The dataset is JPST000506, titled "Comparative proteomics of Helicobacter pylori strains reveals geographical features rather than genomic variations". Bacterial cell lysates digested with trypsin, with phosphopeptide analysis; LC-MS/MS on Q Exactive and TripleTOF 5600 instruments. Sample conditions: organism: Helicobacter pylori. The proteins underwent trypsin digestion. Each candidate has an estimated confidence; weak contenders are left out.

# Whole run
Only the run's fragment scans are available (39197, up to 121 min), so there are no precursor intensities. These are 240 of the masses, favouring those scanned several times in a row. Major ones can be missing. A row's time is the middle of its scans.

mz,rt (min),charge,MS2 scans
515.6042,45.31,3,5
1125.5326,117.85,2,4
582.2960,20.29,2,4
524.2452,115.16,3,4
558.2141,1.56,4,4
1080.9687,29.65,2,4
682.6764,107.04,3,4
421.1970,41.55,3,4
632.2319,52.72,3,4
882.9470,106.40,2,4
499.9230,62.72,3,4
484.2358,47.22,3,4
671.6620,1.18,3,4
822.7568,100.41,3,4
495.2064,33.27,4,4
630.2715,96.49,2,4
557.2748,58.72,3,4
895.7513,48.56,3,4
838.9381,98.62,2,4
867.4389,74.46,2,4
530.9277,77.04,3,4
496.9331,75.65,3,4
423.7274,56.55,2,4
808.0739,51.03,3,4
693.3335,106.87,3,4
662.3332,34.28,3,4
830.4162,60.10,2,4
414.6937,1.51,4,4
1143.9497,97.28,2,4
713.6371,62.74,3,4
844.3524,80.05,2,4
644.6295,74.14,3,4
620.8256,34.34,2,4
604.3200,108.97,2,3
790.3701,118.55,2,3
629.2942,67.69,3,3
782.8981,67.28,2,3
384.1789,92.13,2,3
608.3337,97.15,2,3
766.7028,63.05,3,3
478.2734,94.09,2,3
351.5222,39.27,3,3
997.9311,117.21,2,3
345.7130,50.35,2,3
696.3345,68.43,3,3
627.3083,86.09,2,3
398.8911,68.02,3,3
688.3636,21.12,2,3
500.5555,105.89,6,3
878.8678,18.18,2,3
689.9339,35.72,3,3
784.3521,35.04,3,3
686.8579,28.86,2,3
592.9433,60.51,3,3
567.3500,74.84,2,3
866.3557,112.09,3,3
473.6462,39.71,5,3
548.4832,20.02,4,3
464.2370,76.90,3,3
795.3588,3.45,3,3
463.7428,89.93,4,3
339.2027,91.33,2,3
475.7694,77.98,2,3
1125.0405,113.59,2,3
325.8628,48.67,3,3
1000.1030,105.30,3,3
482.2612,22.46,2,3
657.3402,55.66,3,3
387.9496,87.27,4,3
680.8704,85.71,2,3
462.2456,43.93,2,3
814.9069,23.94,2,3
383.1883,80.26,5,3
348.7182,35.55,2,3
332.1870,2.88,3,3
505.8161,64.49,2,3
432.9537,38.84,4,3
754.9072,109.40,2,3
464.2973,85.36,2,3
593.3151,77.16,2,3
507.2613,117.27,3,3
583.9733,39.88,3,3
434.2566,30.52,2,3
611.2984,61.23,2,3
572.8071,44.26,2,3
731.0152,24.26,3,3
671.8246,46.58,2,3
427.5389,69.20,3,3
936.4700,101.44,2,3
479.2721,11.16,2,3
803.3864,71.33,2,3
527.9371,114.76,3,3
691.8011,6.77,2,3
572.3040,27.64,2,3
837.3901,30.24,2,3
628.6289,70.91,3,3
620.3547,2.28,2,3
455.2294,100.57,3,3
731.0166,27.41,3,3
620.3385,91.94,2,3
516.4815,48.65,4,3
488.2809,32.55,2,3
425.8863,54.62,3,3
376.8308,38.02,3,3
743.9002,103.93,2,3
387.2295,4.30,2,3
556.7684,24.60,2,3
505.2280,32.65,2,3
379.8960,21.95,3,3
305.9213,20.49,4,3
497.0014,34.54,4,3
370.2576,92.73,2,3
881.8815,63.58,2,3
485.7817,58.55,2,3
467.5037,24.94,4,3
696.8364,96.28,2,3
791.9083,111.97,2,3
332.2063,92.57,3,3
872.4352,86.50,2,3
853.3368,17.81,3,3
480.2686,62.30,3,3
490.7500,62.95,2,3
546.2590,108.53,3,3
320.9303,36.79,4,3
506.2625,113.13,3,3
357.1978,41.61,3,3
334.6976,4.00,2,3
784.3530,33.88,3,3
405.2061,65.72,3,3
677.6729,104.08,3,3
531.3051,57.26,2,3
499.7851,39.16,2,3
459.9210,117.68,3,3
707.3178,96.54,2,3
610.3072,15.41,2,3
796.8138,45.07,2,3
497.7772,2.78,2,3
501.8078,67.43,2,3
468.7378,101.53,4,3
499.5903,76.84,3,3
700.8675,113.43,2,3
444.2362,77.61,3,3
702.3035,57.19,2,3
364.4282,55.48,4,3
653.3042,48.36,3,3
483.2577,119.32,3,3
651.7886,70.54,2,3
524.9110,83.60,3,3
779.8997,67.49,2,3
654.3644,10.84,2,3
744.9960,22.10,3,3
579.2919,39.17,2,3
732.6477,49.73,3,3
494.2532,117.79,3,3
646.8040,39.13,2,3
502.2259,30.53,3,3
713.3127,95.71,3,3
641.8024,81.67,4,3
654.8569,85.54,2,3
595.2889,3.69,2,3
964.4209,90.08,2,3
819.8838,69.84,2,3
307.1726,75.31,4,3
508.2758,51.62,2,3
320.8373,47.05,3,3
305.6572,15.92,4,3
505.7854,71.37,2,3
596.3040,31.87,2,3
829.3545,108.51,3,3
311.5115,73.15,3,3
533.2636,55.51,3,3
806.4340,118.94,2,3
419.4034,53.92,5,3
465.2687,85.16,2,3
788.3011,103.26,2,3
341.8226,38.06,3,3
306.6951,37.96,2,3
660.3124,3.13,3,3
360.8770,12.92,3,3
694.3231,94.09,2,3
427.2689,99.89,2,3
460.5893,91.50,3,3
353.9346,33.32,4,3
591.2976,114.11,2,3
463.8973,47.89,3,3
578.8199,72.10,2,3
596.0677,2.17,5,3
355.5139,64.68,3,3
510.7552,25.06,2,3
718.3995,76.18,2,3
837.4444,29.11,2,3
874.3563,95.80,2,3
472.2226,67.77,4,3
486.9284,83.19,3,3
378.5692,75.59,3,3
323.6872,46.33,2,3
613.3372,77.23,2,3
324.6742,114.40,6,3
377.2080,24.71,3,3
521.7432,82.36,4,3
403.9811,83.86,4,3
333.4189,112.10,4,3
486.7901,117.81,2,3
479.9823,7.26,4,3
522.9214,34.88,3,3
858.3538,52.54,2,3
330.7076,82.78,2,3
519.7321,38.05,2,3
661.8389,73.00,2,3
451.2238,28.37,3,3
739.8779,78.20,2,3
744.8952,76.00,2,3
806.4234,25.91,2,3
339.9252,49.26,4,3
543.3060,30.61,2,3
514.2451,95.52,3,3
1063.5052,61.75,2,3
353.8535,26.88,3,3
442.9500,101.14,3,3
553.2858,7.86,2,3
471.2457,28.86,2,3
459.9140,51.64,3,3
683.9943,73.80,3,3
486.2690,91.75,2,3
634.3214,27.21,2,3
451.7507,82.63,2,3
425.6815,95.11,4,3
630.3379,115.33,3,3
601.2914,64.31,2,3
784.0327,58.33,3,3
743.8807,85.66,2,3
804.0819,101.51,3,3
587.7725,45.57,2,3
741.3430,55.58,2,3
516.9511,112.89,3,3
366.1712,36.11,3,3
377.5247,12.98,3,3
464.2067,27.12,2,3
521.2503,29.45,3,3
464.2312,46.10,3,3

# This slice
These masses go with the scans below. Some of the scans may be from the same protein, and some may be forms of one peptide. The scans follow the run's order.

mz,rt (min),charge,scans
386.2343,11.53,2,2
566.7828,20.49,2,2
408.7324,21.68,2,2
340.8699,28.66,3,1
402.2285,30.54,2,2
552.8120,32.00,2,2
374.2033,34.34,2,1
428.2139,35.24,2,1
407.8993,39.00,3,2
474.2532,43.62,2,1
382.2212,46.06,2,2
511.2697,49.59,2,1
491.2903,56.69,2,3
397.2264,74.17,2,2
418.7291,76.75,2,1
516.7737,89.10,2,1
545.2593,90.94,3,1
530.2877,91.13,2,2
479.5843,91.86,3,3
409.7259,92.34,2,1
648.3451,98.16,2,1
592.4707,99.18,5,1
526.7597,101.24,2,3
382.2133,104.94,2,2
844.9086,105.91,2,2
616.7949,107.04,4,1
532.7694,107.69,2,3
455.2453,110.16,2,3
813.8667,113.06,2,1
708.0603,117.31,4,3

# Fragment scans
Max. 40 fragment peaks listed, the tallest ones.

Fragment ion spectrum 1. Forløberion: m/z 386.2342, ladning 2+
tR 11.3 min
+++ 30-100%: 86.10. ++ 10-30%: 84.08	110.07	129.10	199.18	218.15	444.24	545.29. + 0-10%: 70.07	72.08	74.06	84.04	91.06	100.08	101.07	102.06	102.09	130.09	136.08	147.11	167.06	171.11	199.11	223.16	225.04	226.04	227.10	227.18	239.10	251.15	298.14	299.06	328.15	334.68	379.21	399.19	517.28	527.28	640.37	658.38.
Likeliest peptide: LLTPEAK 0.99
Protein: Cag pathogenicity island protein (HP0527, Q75XH1)
Peak labels: {"imm L/I": 86.10, "a2": 199.18, "imm K-NH3": 84.08, "y1-H2O": 129.10, "y5": 545.29, "y2": 218.15, "y4": 444.24, "b2": 227.18, "y1": 147.11, "imm T": 74.06, "y1-NH3": 130.09, "imm P": 70.07, "int PE": 227.10, "int PEA": 298.14, "y6": 658.38, "int TP-CO": 171.11, "int TP": 199.11, "imm E-H2O": 84.04, "y6-H2O": 640.37, "int TPE": 328.15, "y5-H2O": 527.28, "int TPEA": 399.19, "imm E": 102.06}

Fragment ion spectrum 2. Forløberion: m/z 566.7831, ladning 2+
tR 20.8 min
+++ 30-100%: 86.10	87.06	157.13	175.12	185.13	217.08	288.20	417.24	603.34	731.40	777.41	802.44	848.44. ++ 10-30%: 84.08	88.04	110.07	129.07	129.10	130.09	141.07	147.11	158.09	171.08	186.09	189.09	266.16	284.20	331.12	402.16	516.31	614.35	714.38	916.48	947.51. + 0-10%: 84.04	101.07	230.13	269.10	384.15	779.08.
Likeliest peptide: TDNAQSVEIR 0.99
Protein: ATP F0F1 synthase subunit B (F7218_06280, A0A1Q2QKE5)
Peak labels: {"y5": 603.34, "imm L/I": 86.10, "y6": 731.40, "imm N": 87.06, "y2": 288.20, "b2": 217.08, "y7": 802.44, "y3": 417.24, "y1": 175.12, "y1-NH3": 158.09, "b3": 331.12, "b4": 402.16, "y4": 516.31, "a2": 189.09, "y8": 916.48, "imm D": 88.04, "y6-NH3": 714.38, "int NA": 186.09, "imm E-H2O": 84.04, "imm Q": 101.07, "b4-H2O": 384.15}

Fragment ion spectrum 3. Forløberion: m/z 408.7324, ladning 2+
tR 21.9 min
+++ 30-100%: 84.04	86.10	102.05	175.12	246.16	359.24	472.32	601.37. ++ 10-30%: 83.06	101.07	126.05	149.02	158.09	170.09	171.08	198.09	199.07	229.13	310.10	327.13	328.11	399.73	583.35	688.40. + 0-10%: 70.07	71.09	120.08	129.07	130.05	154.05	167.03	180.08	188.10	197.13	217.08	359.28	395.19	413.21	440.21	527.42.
Likeliest peptide: QSELLAR 0.99
Protein: SabA N-terminal extracellular adhesion domain-containing protein (C2R92_08435, A0A2T6SJA4)
Peak labels: {"imm L/I": 86.10, "y3": 359.24, "y2": 246.16, "y4": 472.32, "y1": 175.12, "imm E": 102.05, "imm E-H2O": 84.04, "y5": 601.37, "a1": 101.07, "b2-H2O": 198.09, "b2-NH3": 199.07, "y6": 688.40, "p-H2O^2": 399.73, "y2-NH3": 229.13, "y5-H2O": 583.35, "b3-NH3": 328.11, "y1-NH3": 158.09, "b3-H2O": 327.13, "b4-H2O": 440.21, "a2": 188.10, "int SE": 217.08}

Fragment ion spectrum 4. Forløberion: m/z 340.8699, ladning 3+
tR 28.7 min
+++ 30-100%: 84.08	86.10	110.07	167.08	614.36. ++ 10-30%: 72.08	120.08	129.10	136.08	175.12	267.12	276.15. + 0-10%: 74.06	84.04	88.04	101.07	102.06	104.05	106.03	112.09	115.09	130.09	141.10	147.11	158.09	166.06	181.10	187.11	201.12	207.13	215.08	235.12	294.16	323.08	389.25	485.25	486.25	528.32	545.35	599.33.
Likeliest peptide: no peptide assigned

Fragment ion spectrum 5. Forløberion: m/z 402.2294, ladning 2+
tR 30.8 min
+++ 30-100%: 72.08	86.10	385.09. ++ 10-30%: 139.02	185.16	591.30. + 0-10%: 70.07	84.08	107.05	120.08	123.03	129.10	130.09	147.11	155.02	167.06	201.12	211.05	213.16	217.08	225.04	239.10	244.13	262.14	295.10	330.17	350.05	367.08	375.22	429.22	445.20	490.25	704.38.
Likeliest peptide: VITDLDK 0.99
Protein: Succinyl-CoA:3-ketoacid coenzyme A transferase subunit A (scoA, P56006)
Peak labels: {"imm L/I": 86.10, "imm V": 72.08, "a2": 185.16, "y5": 591.30, "y2": 262.14, "y3": 375.22, "y1": 147.11, "y1-H2O": 129.10, "imm K-NH3": 84.08, "int TD": 217.08, "b2": 213.16, "int ITD": 330.17, "y1-NH3": 130.09, "y6": 704.38, "int TDLD": 445.20, "y4": 490.25, "y2-H2O": 244.13}

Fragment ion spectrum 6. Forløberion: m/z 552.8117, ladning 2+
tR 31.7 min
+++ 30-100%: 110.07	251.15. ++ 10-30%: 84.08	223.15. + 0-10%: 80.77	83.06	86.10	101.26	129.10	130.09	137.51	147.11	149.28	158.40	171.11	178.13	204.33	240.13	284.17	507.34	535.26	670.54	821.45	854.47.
Likeliest peptide: HLETLLNHK 0.90
Protein: UPF0026 protein HP_0117 (HP_0117, P56080) (or a close relative)
Peak labels: {"imm H": 110.07, "b2": 251.15, "a2": 223.15, "imm K-NH3": 84.08, "y1-H2O": 129.10, "y7": 854.47, "imm L/I": 86.10, "y1": 147.11, "y2": 284.17, "b7": 821.45, "y1-NH3": 130.09}

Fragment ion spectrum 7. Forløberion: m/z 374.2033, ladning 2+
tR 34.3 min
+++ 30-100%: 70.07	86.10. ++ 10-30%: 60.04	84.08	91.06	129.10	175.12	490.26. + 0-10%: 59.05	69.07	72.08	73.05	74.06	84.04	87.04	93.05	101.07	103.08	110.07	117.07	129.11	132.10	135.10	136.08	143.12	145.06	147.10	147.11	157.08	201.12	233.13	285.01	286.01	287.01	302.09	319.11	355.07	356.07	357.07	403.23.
Likeliest peptide: SGISLDR 0.90
Protein: Outer membrane protein (EGM89_03375, A0AB74KM56)
Peak labels: {"imm L/I": 86.10, "y4": 490.26, "y1": 175.12, "a1": 60.04, "a2": 117.07, "b2": 145.06, "int IS": 201.12, "y3": 403.23}

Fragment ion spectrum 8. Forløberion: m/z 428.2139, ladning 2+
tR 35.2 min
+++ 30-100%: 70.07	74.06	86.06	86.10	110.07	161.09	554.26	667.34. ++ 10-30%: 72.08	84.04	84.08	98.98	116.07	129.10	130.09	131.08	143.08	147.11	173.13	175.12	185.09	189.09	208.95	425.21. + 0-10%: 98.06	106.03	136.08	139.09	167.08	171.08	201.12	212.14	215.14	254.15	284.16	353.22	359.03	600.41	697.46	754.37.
Likeliest peptide: TSLESYR 0.99
Protein: 2-dehydro-3-deoxyphosphooctonate aldolase (kdsA, P56060)
Peak labels: {"imm L/I": 86.10, "a1": 74.06, "a2": 161.09, "y4": 554.26, "y5": 667.34, "b2": 189.09, "y3": 425.21, "int SL-CO": 173.13, "y1": 175.12, "imm E-H2O": 84.04, "imm Y": 136.08, "b2-H2O": 171.08, "int SL": 201.12, "y6": 754.37, "b3-H2O": 284.16}

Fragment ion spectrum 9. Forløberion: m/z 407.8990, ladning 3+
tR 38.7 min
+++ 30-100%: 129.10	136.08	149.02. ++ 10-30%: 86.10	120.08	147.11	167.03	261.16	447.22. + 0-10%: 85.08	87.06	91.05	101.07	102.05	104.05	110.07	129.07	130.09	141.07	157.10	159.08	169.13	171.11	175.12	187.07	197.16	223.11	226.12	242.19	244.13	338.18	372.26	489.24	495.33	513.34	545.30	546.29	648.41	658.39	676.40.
Likeliest peptide: KIIASYVGENK 0.99
Protein: Succinyl-CoA:3-ketoacid coenzyme A transferase subunit A (scoA, P56006)
Peak labels: {"imm Y": 136.08, "y1-H2O": 129.10, "y4": 447.22, "imm L/I": 86.10, "y2": 261.16, "y1": 147.11, "y5": 546.29, "y2-NH3": 244.13, "b6": 676.40, "y1-NH3": 130.09, "imm N": 87.06, "int GE": 187.07, "imm E": 102.05, "b2": 242.19, "int AS": 159.08, "b5": 513.34, "b6-H2O": 658.39, "b3-H2O^2": 169.13, "b5-H2O": 495.33, "a6": 648.41, "int AS-H2O": 141.07, "int VG": 157.10}

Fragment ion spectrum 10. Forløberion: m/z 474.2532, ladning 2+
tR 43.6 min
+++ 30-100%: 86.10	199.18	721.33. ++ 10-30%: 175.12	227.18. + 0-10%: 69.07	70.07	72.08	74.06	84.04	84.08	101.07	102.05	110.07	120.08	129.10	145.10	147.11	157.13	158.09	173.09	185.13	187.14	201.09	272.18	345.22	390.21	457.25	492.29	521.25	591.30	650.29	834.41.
Likeliest peptide: ILAEMQSR 0.99
Protein: HAD-IA family hydrolase (HGK51_02910, A0ABD7CCS7)
Peak labels: {"imm L/I": 86.10, "a2": 199.18, "y6": 721.33, "b2": 227.18, "y1": 175.12, "y4": 521.25, "y5": 650.29, "y7": 834.41, "y1-NH3": 158.09, "int AE": 201.09, "int LA": 185.13, "y3": 390.21, "int LA-CO": 157.13, "imm E-H2O": 84.04, "imm Q": 101.07, "int AE-CO": 173.09, "imm E": 102.05}

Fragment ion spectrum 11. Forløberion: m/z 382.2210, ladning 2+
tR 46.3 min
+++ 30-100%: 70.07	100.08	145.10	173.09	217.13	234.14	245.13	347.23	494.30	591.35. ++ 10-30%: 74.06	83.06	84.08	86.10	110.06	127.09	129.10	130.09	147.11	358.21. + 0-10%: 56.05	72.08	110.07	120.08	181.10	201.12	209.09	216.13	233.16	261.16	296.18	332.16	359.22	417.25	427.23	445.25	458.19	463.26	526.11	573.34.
Likeliest peptide: ATPFISK 0.90
Protein: Phosphate acyltransferase (plsX, O24993)
Peak labels: {"a2": 145.10, "imm P": 70.07, "int PF": 245.13, "y2": 234.14, "b2": 173.09, "y5": 591.35, "int PF-CO": 217.13, "y3": 347.23, "y4": 494.30, "imm T": 74.06, "imm K-NH3": 84.08, "y1-H2O": 129.10, "imm L/I": 86.10, "y1": 147.11, "int PFI": 358.21, "y1-NH3": 130.09, "imm F": 120.08, "int PFIS": 445.25, "y2-H2O": 216.13, "int IS": 201.12, "y5^2": 296.18, "y5-H2O": 573.34, "int FI-CO": 233.16, "int FI": 261.16}

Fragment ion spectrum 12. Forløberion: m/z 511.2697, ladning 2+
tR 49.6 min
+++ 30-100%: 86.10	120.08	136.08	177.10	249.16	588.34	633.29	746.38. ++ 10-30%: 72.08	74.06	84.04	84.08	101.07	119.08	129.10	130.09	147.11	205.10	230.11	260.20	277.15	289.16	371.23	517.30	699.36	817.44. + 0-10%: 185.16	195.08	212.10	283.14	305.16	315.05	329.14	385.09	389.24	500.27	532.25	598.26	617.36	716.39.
Likeliest peptide: GFTQAQELK 0.99
Protein: Outer membrane protein (EGM89_03375, A0AB74KM56)
Peak labels: {"a2": 177.10, "imm F": 120.08, "imm L/I": 86.10, "y5": 588.34, "b6": 633.29, "y1": 147.11, "y1-H2O": 129.10, "b2": 205.10, "imm T": 74.06, "y2": 260.20, "imm K-NH3": 84.08, "y7": 817.44, "imm E-H2O": 84.04, "int TQ": 230.11, "y1-NH3": 130.09, "imm Q": 101.07, "y6-NH3": 699.36, "y4": 517.30, "y3-H2O": 371.23, "y6": 716.39, "int AQE": 329.14, "y3": 389.24, "y4-NH3": 500.27, "int TQ-H2O": 212.10}

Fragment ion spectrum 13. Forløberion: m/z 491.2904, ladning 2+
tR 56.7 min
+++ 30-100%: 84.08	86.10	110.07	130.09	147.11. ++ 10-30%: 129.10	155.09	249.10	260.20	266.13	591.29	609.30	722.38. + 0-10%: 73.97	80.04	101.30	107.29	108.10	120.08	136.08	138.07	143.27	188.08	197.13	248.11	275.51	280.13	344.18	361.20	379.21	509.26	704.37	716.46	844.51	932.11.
Likeliest peptide: HQIETLLK 0.50 or HQIETILK 0.50
Protein: ATP F0F1 synthase subunit B (F7218_06280, A0A1Q2QKE5)
Peak labels for the first candidate: {"imm H": 110.07, "imm L/I": 86.10, "y1": 147.11, "y1-NH3": 130.09, "imm K-NH3": 84.08, "y1-H2O": 129.10, "b2": 266.13, "y2": 260.20, "b6": 722.38, "b2-NH3": 249.10, "b5-H2O": 591.29, "b5": 609.30, "b3-H2O": 361.20, "y6": 716.46, "y7": 844.51, "b6-H2O": 704.37, "b3": 379.21, "int IET": 344.18, "b2-H2O": 248.11}

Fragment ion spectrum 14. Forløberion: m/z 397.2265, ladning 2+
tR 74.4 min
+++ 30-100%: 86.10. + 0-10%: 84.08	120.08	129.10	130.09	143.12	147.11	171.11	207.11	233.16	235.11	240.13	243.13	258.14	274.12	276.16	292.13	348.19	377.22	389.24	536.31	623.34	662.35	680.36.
Likeliest peptide: LGSFIEK 0.99
Protein: Outer membrane protein (EGM89_03375, A0AB74KM56)
Peak labels: {"imm L/I": 86.10, "y6": 680.36, "imm F": 120.08, "b3": 258.14, "int GSF-H2O": 274.12, "b2": 171.11, "y1": 147.11, "y2": 276.16, "int GSF": 292.13, "a2": 143.12, "y5": 623.34, "y3": 389.24, "y1-H2O": 129.10, "int SF": 235.11, "imm K-NH3": 84.08, "b3-H2O": 240.13, "y1-NH3": 130.09, "y6-H2O": 662.35, "int SF-CO": 207.11, "int IE": 243.13, "int SFI": 348.19, "y4": 536.31}

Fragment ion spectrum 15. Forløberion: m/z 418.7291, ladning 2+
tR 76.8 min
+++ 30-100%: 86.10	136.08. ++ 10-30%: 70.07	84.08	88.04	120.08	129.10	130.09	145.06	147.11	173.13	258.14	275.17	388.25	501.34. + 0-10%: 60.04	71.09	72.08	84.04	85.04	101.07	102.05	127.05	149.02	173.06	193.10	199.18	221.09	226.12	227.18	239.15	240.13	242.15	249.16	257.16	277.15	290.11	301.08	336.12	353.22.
Likeliest peptide: DGYLLQK 0.98
Protein: HAD-IA family hydrolase (HGK51_02910, A0ABD7CCS7)
Peak labels: {"imm Y": 136.08, "imm L/I": 86.10, "a1": 88.04, "y1-H2O": 129.10, "y2-NH3": 258.14, "y4": 501.34, "y3": 388.25, "y1": 147.11, "imm K-NH3": 84.08, "a2": 145.06, "y2": 275.17, "y1-NH3": 130.09, "imm Q": 101.07, "y2-H2O": 257.16, "int GY-CO": 193.10, "imm Q-NH3": 84.04, "b3": 336.12, "int LQ": 242.15, "b2": 173.06, "int YL-CO": 249.16, "int LL-CO": 199.18, "int LL": 227.18, "int YL": 277.15, "int GY": 221.09}

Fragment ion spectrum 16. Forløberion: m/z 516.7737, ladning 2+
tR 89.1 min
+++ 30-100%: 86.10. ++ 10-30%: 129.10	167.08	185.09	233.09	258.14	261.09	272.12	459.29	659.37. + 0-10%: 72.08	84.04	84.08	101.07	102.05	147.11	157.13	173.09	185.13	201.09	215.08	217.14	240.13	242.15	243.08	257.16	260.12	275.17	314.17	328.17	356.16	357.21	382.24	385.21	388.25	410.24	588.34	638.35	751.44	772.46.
Likeliest peptide: EMLAEAIQK 0.50 or EMIAEAIQK 0.50
Protein: ATP F0F1 synthase subunit B (F7218_06280, A0A1Q2QKE5)
Peak labels for the first candidate: {"imm L/I": 86.10, "y6": 659.37, "a2": 233.09, "y1-H2O": 129.10, "y4": 459.29, "y2-NH3": 258.14, "b2": 261.09, "int AEA": 272.12, "y2": 275.17, "int AE": 201.09, "y5": 588.34, "y7": 772.46, "b3-H2O": 356.16, "int LA": 185.13, "imm K-NH3": 84.08, "int LAEA": 385.21, "y2-H2O": 257.16, "y3": 388.25, "y1": 147.11, "b2-H2O": 243.08, "a1": 102.05, "int AE-CO": 173.09, "int LA-CO": 157.13, "imm E-H2O": 84.04, "imm Q": 101.07, "int LAE": 314.17, "int IQ": 242.15}

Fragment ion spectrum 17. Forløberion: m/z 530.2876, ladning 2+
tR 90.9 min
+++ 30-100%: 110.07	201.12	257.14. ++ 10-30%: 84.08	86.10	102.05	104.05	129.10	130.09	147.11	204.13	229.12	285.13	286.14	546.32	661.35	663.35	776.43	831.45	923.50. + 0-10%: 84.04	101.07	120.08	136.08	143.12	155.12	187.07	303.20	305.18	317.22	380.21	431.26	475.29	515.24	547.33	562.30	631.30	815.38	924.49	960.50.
Likeliest peptide: VEGIDAGTLGK 0.99
Protein: Plasminogen-binding protein PgbA (pgbA, O25249)
Peak labels: {"a2": 201.12, "b2": 229.12, "b3": 286.14, "y9": 831.45, "y1-H2O": 129.10, "imm L/I": 86.10, "imm K-NH3": 84.08, "y7": 661.35, "y1": 147.11, "y1-NH3": 130.09, "y6": 546.32, "y2": 204.13, "imm E": 102.05, "imm E-H2O": 84.04, "y5": 475.29, "y3": 317.22, "y10": 960.50}

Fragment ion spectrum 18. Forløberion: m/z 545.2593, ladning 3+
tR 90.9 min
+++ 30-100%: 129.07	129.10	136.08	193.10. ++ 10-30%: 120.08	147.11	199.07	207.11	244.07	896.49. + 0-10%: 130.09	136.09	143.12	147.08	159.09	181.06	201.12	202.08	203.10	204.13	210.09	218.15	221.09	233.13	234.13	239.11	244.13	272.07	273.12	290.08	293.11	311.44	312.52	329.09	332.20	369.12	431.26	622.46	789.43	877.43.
Likeliest peptide: EC(cam)GYEVNTHLVNAK 0.90
Protein: Cytosine-specific methyltransferase (BIZ48_03590, A0A1Q9J9J9)
Peak labels: {"imm Y": 136.08, "y1-H2O": 129.10, "y8": 896.49, "y1": 147.11, "y2-NH3": 201.12, "b3-H2O": 329.09, "y1-NH3": 130.09, "b2-H2O": 272.07, "y4": 431.26, "y2": 218.15, "b2": 290.08}

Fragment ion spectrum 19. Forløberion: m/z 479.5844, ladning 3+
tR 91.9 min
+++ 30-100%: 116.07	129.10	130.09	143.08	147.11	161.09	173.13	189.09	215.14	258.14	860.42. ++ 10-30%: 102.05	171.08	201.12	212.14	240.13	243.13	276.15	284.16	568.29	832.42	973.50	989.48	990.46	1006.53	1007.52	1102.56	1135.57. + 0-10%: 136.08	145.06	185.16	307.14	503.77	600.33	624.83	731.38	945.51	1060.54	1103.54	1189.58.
Against scan 8, this peptide measures about 581.32 Da heavier. The peaks in common include that scan's b2. Shifted by that mass: scan 8's y3 to 1006.53 (y9 here), y4 to 1135.57 (y10 here).
Likeliest peptide: TSLESYRGPGLEK 0.99
Protein: 2-dehydro-3-deoxyphosphooctonate aldolase (kdsA, P56060)
Peak labels: {"a2": 161.09, "y1": 147.11, "y1-H2O": 129.10, "b2": 189.09, "y1-NH3": 130.09, "int SL-CO": 173.13, "y2-H2O": 258.14, "int LE-CO": 215.14, "y9": 1006.53, "imm E": 102.05, "int SL": 201.12, "int LE": 243.13, "y2": 276.15, "y10": 1135.57, "b3-H2O": 284.16, "b2-H2O": 171.08, "y10^2": 568.29, "y6": 600.33, "y9^2": 503.77, "y11^2": 624.83, "imm Y": 136.08}

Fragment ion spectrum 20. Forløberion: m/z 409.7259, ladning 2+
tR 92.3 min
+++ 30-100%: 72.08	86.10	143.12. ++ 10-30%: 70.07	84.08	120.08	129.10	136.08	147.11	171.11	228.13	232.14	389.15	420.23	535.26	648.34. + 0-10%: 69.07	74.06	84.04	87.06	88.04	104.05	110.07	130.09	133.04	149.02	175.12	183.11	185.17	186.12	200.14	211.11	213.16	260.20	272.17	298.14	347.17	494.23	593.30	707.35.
Likeliest peptide: AVLDC(cam)LK 0.99
Protein: Cag pathogenicity island protein (HP0527, Q75XH1)
Peak labels: {"a2": 143.12, "imm L/I": 86.10, "imm V": 72.08, "y5": 648.34, "b2": 171.11, "y1-H2O": 129.10, "int LDC(cam)": 389.15, "y3": 420.23, "imm K-NH3": 84.08, "y4": 535.26, "y1": 147.11, "imm C(cam)": 133.04, "y2": 260.20, "imm D": 88.04, "y1-NH3": 130.09, "int VL": 213.16, "int VL-CO": 185.17}

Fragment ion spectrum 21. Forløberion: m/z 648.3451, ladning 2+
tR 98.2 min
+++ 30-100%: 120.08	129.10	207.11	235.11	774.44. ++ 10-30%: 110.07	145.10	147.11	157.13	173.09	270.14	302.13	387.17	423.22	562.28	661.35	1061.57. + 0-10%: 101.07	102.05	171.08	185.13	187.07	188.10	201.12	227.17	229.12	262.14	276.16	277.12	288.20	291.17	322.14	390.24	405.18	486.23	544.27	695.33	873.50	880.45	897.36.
Likeliest peptide: SFSTVLVGDKDK 0.99
Protein: Phosphate acyltransferase (plsX, O24993)
Peak labels: {"a2": 207.11, "b2": 235.11, "y7": 774.44, "y1-H2O": 129.10, "imm F": 120.08, "y6": 661.35, "y5": 562.28, "y1": 147.11, "y10": 1061.57, "b4-H2O": 405.18, "y2": 262.14, "y8": 873.50, "int TV": 201.12, "b3": 322.14, "y5-H2O": 544.27, "y3": 390.24}

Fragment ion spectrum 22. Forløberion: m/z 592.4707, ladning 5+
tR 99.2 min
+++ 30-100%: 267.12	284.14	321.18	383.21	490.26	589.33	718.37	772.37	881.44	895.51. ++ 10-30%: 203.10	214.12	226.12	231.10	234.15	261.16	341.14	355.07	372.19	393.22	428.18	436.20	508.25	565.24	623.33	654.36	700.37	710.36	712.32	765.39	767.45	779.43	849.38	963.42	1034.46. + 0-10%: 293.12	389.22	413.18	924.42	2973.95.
Likeliest peptide: KTQQHSPQDLSNEEATEANHFEDSSK picked at isotope +1 0.90
Protein: Cag pathogenicity island protein (HP0527, Q75XH1)
Peak labels: {"y3": 321.18, "y6": 712.32, "int PQD": 341.14, "y7": 849.38, "y5": 565.24, "y4": 436.20, "b6": 710.36, "y8": 963.42, "y9": 1034.46, "b5": 623.33, "y2": 234.15}

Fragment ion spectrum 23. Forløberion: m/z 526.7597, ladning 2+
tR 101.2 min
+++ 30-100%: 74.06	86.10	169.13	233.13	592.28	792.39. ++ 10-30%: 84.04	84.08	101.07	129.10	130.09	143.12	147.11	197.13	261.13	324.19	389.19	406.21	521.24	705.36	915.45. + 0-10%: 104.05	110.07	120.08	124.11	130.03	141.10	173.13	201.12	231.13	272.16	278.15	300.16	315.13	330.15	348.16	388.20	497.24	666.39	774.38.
Likeliest peptide: M(ox)LSLADQMK 0.99
Protein: a variant or close relative of SabA N-terminal extracellular adhesion domain-containing protein (C2R92_08435, A0A2T6SJA4)
Peak labels: {"a2": 233.13, "imm L/I": 86.10, "y7": 792.39, "y5": 592.28, "b2": 261.13, "imm K-NH3": 84.08, "y6": 705.36, "y1-H2O": 129.10, "y1": 147.11, "b2-CH4SO": 197.13, "y4": 521.24, "y3-NH3": 389.19, "y1-NH3": 130.09, "imm Q-NH3": 84.04, "y3": 406.21, "imm Q": 101.07, "y2": 278.15, "imm M": 104.05, "int ADQ": 315.13, "y3-H2O": 388.20, "int SLA": 272.16, "int LS-CO": 173.13, "b3": 348.16, "b3-H2O": 330.15, "y7-H2O": 774.38, "int LAD": 300.16, "int LS": 201.12}

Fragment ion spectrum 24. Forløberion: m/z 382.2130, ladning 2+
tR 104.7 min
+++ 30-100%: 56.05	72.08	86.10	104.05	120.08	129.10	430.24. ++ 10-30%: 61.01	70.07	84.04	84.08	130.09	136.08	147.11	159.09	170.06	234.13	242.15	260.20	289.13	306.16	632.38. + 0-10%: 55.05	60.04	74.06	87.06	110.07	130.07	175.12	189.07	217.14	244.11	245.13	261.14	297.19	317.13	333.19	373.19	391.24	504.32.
Likeliest peptide: MGALMLK 0.99
Protein: Phosphate acyltransferase (plsX, O24993)
Peak labels: {"imm M": 104.05, "imm L/I": 86.10, "y1-H2O": 129.10, "imm K-NH3": 84.08, "y1": 147.11, "y1-NH3": 130.09, "int GAL": 242.15, "y6": 632.38, "y2": 260.20, "b4": 373.19, "b2": 189.07, "y3": 391.24, "y4": 504.32}

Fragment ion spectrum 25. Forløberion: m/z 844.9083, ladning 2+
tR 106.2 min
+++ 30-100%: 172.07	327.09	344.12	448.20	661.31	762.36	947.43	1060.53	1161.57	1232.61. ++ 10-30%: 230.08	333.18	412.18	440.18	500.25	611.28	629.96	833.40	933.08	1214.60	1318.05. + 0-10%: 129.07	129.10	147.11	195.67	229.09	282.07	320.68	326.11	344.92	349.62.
Likeliest peptide: NGGDIATINATNVDADK 0.99
Protein: Cag pathogenicity island protein (HP0527, Q75XH1)
Peak labels: {"b4": 344.12, "y12": 1232.61, "y11": 1161.57, "y7": 762.36, "b2": 172.07, "y10": 1060.53, "b4-NH3": 327.09, "y4": 448.20, "y6": 661.31, "y8": 833.40, "b7-H2O": 611.28, "y12-H2O": 1214.60, "int GGD": 230.08, "b5-NH3": 440.18, "y3": 333.18, "b4-H2O": 326.11, "y1": 147.11, "b3": 229.09, "y1-H2O": 129.10}

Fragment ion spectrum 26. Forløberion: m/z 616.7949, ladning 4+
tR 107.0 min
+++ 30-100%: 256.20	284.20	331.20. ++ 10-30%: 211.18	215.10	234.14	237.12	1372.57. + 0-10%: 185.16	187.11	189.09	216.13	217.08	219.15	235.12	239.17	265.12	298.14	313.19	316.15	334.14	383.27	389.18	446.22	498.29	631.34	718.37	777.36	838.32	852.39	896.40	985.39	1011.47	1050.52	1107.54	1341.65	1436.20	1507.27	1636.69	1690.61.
Likeliest peptide: (cam)-IIVDTYGGSC(cam)PHGGGAFSGKDPSK 0.40 or anything else 0.60
Protein: S-adenosylmethionine synthase (metK, P56460), if the peptide is right
Peak labels: {"a2": 256.20, "y3": 331.20, "b2": 284.20, "int TY-CO": 237.12, "y4-NH3^2": 215.10, "y2": 234.14, "int VDT": 316.15, "y12": 1107.54, "int DT": 217.08, "int VDT-H2O": 298.14, "b3": 383.27, "int DT-CO": 189.09, "y14": 1341.65, "y3-H2O": 313.19, "y7": 718.37, "y4": 446.22, "y6": 631.34, "int TY": 265.12, "int PH": 235.12, "y11": 1050.52, "b4": 498.29, "y2-H2O": 216.13}

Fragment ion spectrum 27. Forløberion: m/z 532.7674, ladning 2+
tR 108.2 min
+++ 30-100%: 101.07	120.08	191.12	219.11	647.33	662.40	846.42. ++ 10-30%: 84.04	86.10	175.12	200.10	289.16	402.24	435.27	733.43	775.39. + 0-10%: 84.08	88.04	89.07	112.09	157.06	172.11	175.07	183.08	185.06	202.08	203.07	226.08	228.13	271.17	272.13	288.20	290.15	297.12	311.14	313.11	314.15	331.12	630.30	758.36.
Likeliest peptide: AFAQNMLNR 0.99
Protein: a variant or close relative of SabA N-terminal extracellular adhesion domain-containing protein (C2R92_08435, A0A2T6SJA4)
Peak labels: {"a2": 191.12, "imm F": 120.08, "imm Q": 101.07, "b2": 219.11, "y5": 647.33, "y7": 846.42, "imm Q-NH3": 84.04, "y1": 175.12, "y6": 775.39, "imm L/I": 86.10, "int AQ": 200.10, "y3": 402.24, "y2": 289.16, "b7-H2O": 758.36, "b3": 290.15, "int AQ-CO": 172.11, "y5-NH3": 630.30, "int AQN": 314.15, "int LN": 228.13, "imm R-NH3": 112.09}

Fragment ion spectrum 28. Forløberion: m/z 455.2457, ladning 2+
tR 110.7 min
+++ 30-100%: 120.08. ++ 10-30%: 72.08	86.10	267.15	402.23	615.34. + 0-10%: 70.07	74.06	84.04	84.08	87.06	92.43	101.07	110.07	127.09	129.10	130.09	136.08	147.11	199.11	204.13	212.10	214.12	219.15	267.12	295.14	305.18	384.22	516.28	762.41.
Likeliest peptide: FFVNPTGK 0.99
Protein: S-adenosylmethionine synthase (metK, P56460)
Peak labels: {"imm F": 120.08, "a2": 267.15, "y4": 402.23, "y6": 615.34, "imm V": 72.08, "b2": 295.14, "imm P": 70.07, "y5": 516.28, "y1-H2O": 129.10, "imm K-NH3": 84.08, "y2": 204.13, "y4-H2O": 384.22, "imm T": 74.06, "int VN": 214.12, "y7": 762.41, "y1": 147.11, "y3": 305.18, "y1-NH3": 130.09, "int PT": 199.11, "imm N": 87.06, "int NP": 212.10}

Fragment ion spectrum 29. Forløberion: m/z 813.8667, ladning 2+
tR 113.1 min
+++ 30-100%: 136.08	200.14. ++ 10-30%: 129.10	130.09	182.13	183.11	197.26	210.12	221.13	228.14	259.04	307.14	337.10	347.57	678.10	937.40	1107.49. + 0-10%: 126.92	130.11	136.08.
Likeliest peptide: QVYEGIENC(cam)NLC(cam)K 0.90
Protein: Uracil-DNA glycosylase (HGK51_03190, A0ABD7CF24)
Peak labels: {"imm Y": 136.08, "a2": 200.14, "y9": 1107.49, "y7": 937.40, "b2": 228.14, "y2": 307.14, "y1-NH3": 130.09, "b2-H2O": 210.12, "y1-H2O": 129.10}

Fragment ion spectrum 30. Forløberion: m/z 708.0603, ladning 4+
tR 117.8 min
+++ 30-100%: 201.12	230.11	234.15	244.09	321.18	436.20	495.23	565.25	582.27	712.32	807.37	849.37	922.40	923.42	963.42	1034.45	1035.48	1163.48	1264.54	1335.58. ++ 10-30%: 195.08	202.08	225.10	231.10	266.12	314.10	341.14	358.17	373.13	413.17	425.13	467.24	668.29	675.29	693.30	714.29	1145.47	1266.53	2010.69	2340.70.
Likeliest peptide: TQQHSPQDLSNEEATEANHFEDSSK 0.99
Protein: Cag pathogenicity island protein (HP0527, Q75XH1)
Peak labels: {"y3": 321.18, "b5": 582.27, "b8": 922.40, "b2": 230.11, "y9": 1034.45, "y6": 712.32, "y5": 565.25, "int QD": 244.09, "y11": 1264.54, "b9": 1035.48, "int LS": 201.12, "y4": 436.20, "y8": 963.42, "y2": 234.15, "y12": 1335.58, "b7": 807.37, "b4": 495.23, "y10": 1163.48, "y7": 849.37, "b3-NH3": 341.14, "int SN": 202.08, "int TE": 231.10, "y12^2": 668.29, "int HS": 225.10, "b3": 358.17, "int QH": 266.12, "int NEE": 373.13, "a4": 467.24}

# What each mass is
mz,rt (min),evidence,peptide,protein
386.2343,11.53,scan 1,LLTPEAK,Cag pathogenicity island protein (Q75XH1)
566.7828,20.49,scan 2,TDNAQSVEIR,ATP F0F1 synthase subunit B (A0A1Q2QKE5)
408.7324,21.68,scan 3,QSELLAR,SabA N-terminal extracellular adhesion domain-containing protein (A0A2T6SJA4)
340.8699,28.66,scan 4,unassigned,-
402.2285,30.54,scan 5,VITDLDK,scoA
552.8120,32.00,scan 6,HLETLLNHK,HP_0117 (or a close relative)
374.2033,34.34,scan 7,SGISLDR,Outer membrane protein (A0AB74KM56)
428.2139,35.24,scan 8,TSLESYR,kdsA
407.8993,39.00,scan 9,KIIASYVGENK,scoA
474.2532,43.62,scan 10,ILAEMQSR,HAD-IA family hydrolase (A0ABD7CCS7)
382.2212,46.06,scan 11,ATPFISK,plsX
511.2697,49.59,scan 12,GFTQAQELK,Outer membrane protein (A0AB74KM56)
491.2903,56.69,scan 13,HQIETLLK (I or L uncertain),ATP F0F1 synthase subunit B (A0A1Q2QKE5)
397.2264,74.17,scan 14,LGSFIEK,Outer membrane protein (A0AB74KM56)
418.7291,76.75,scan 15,DGYLLQK,HAD-IA family hydrolase (A0ABD7CCS7)
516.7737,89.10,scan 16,EMLAEAIQK (I or L uncertain),ATP F0F1 synthase subunit B (A0A1Q2QKE5)
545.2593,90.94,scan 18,EC(cam)GYEVNTHLVNAK,Cytosine-specific methyltransferase (A0A1Q9J9J9)
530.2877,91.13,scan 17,VEGIDAGTLGK,pgbA
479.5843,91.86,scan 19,TSLESYRGPGLEK,kdsA
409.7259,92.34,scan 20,AVLDC(cam)LK,Cag pathogenicity island protein (Q75XH1)
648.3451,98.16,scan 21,SFSTVLVGDKDK,plsX
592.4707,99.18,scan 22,KTQQHSPQDLSNEEATEANHFEDSSK picked at isotope +1,Cag pathogenicity island protein (Q75XH1)
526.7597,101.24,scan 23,M(ox)LSLADQMK,a variant or close relative of SabA N-terminal extracellular adhesion domain-containing protein (A0A2T6SJA4)
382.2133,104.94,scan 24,MGALMLK,plsX
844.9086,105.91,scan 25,NGGDIATINATNVDADK,Cag pathogenicity island protein (Q75XH1)
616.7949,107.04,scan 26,(cam)-IIVDTYGGSC(cam)PHGGGAFSGKDPSK (only a guess),"metK, if the peptide is right"
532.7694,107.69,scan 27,AFAQNMLNR,a variant or close relative of SabA N-terminal extracellular adhesion domain-containing protein (A0A2T6SJA4)
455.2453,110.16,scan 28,FFVNPTGK,metK
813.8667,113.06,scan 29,QVYEGIENC(cam)NLC(cam)K,Uracil-DNA glycosylase (A0ABD7CF24)
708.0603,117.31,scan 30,TQQHSPQDLSNEEATEANHFEDSSK,Cag pathogenicity island protein (Q75XH1)

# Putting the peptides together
- Scans 1, 20, 22, 25 and 30: 5 peptides of Cag pathogenicity island protein (HP0527, Q75XH1). These scans cover residues 142-167, 641-647, 1504-1510 and 1624-1640 of its 2002 residues.
- Scans 2, 13 and 16: 3 peptides of ATP F0F1 synthase subunit B (F7218_06280, A0A1Q2QKE5). These scans cover residues 52-69 and 77-85 of its 144 residues.
- Scans 3, 23 and 27: 3 peptides of SabA N-terminal extracellular adhesion domain-containing protein (C2R92_08435, A0A2T6SJA4) or of its close relatives.
- Scans 5 and 9: 2 peptides of Succinyl-CoA:3-ketoacid coenzyme A transferase subunit A (scoA, P56006). These scans cover residues 4-10 and 72-82 of its 232 residues.
- Scans 7, 12 and 14: 3 peptides of Outer membrane protein (EGM89_03375, A0AB74KM56). These scans cover residues 47-55, 238-244 and 249-255 of its 483 residues.
- Scans 8 and 19: 2 peptides of 2-dehydro-3-deoxyphosphooctonate aldolase (kdsA, P56060). These scans cover residues 56-68 of its 276 residues.
- Scans 10 and 15: 2 peptides of HAD-IA family hydrolase (HGK51_02910, A0ABD7CCS7). These scans cover residues 55-62 and 285-291 of its 592 residues.
- Scans 11, 21 and 24: 3 peptides of Phosphate acyltransferase (plsX, O24993). These scans cover residues 29-47 and 254-260 of its 337 residues.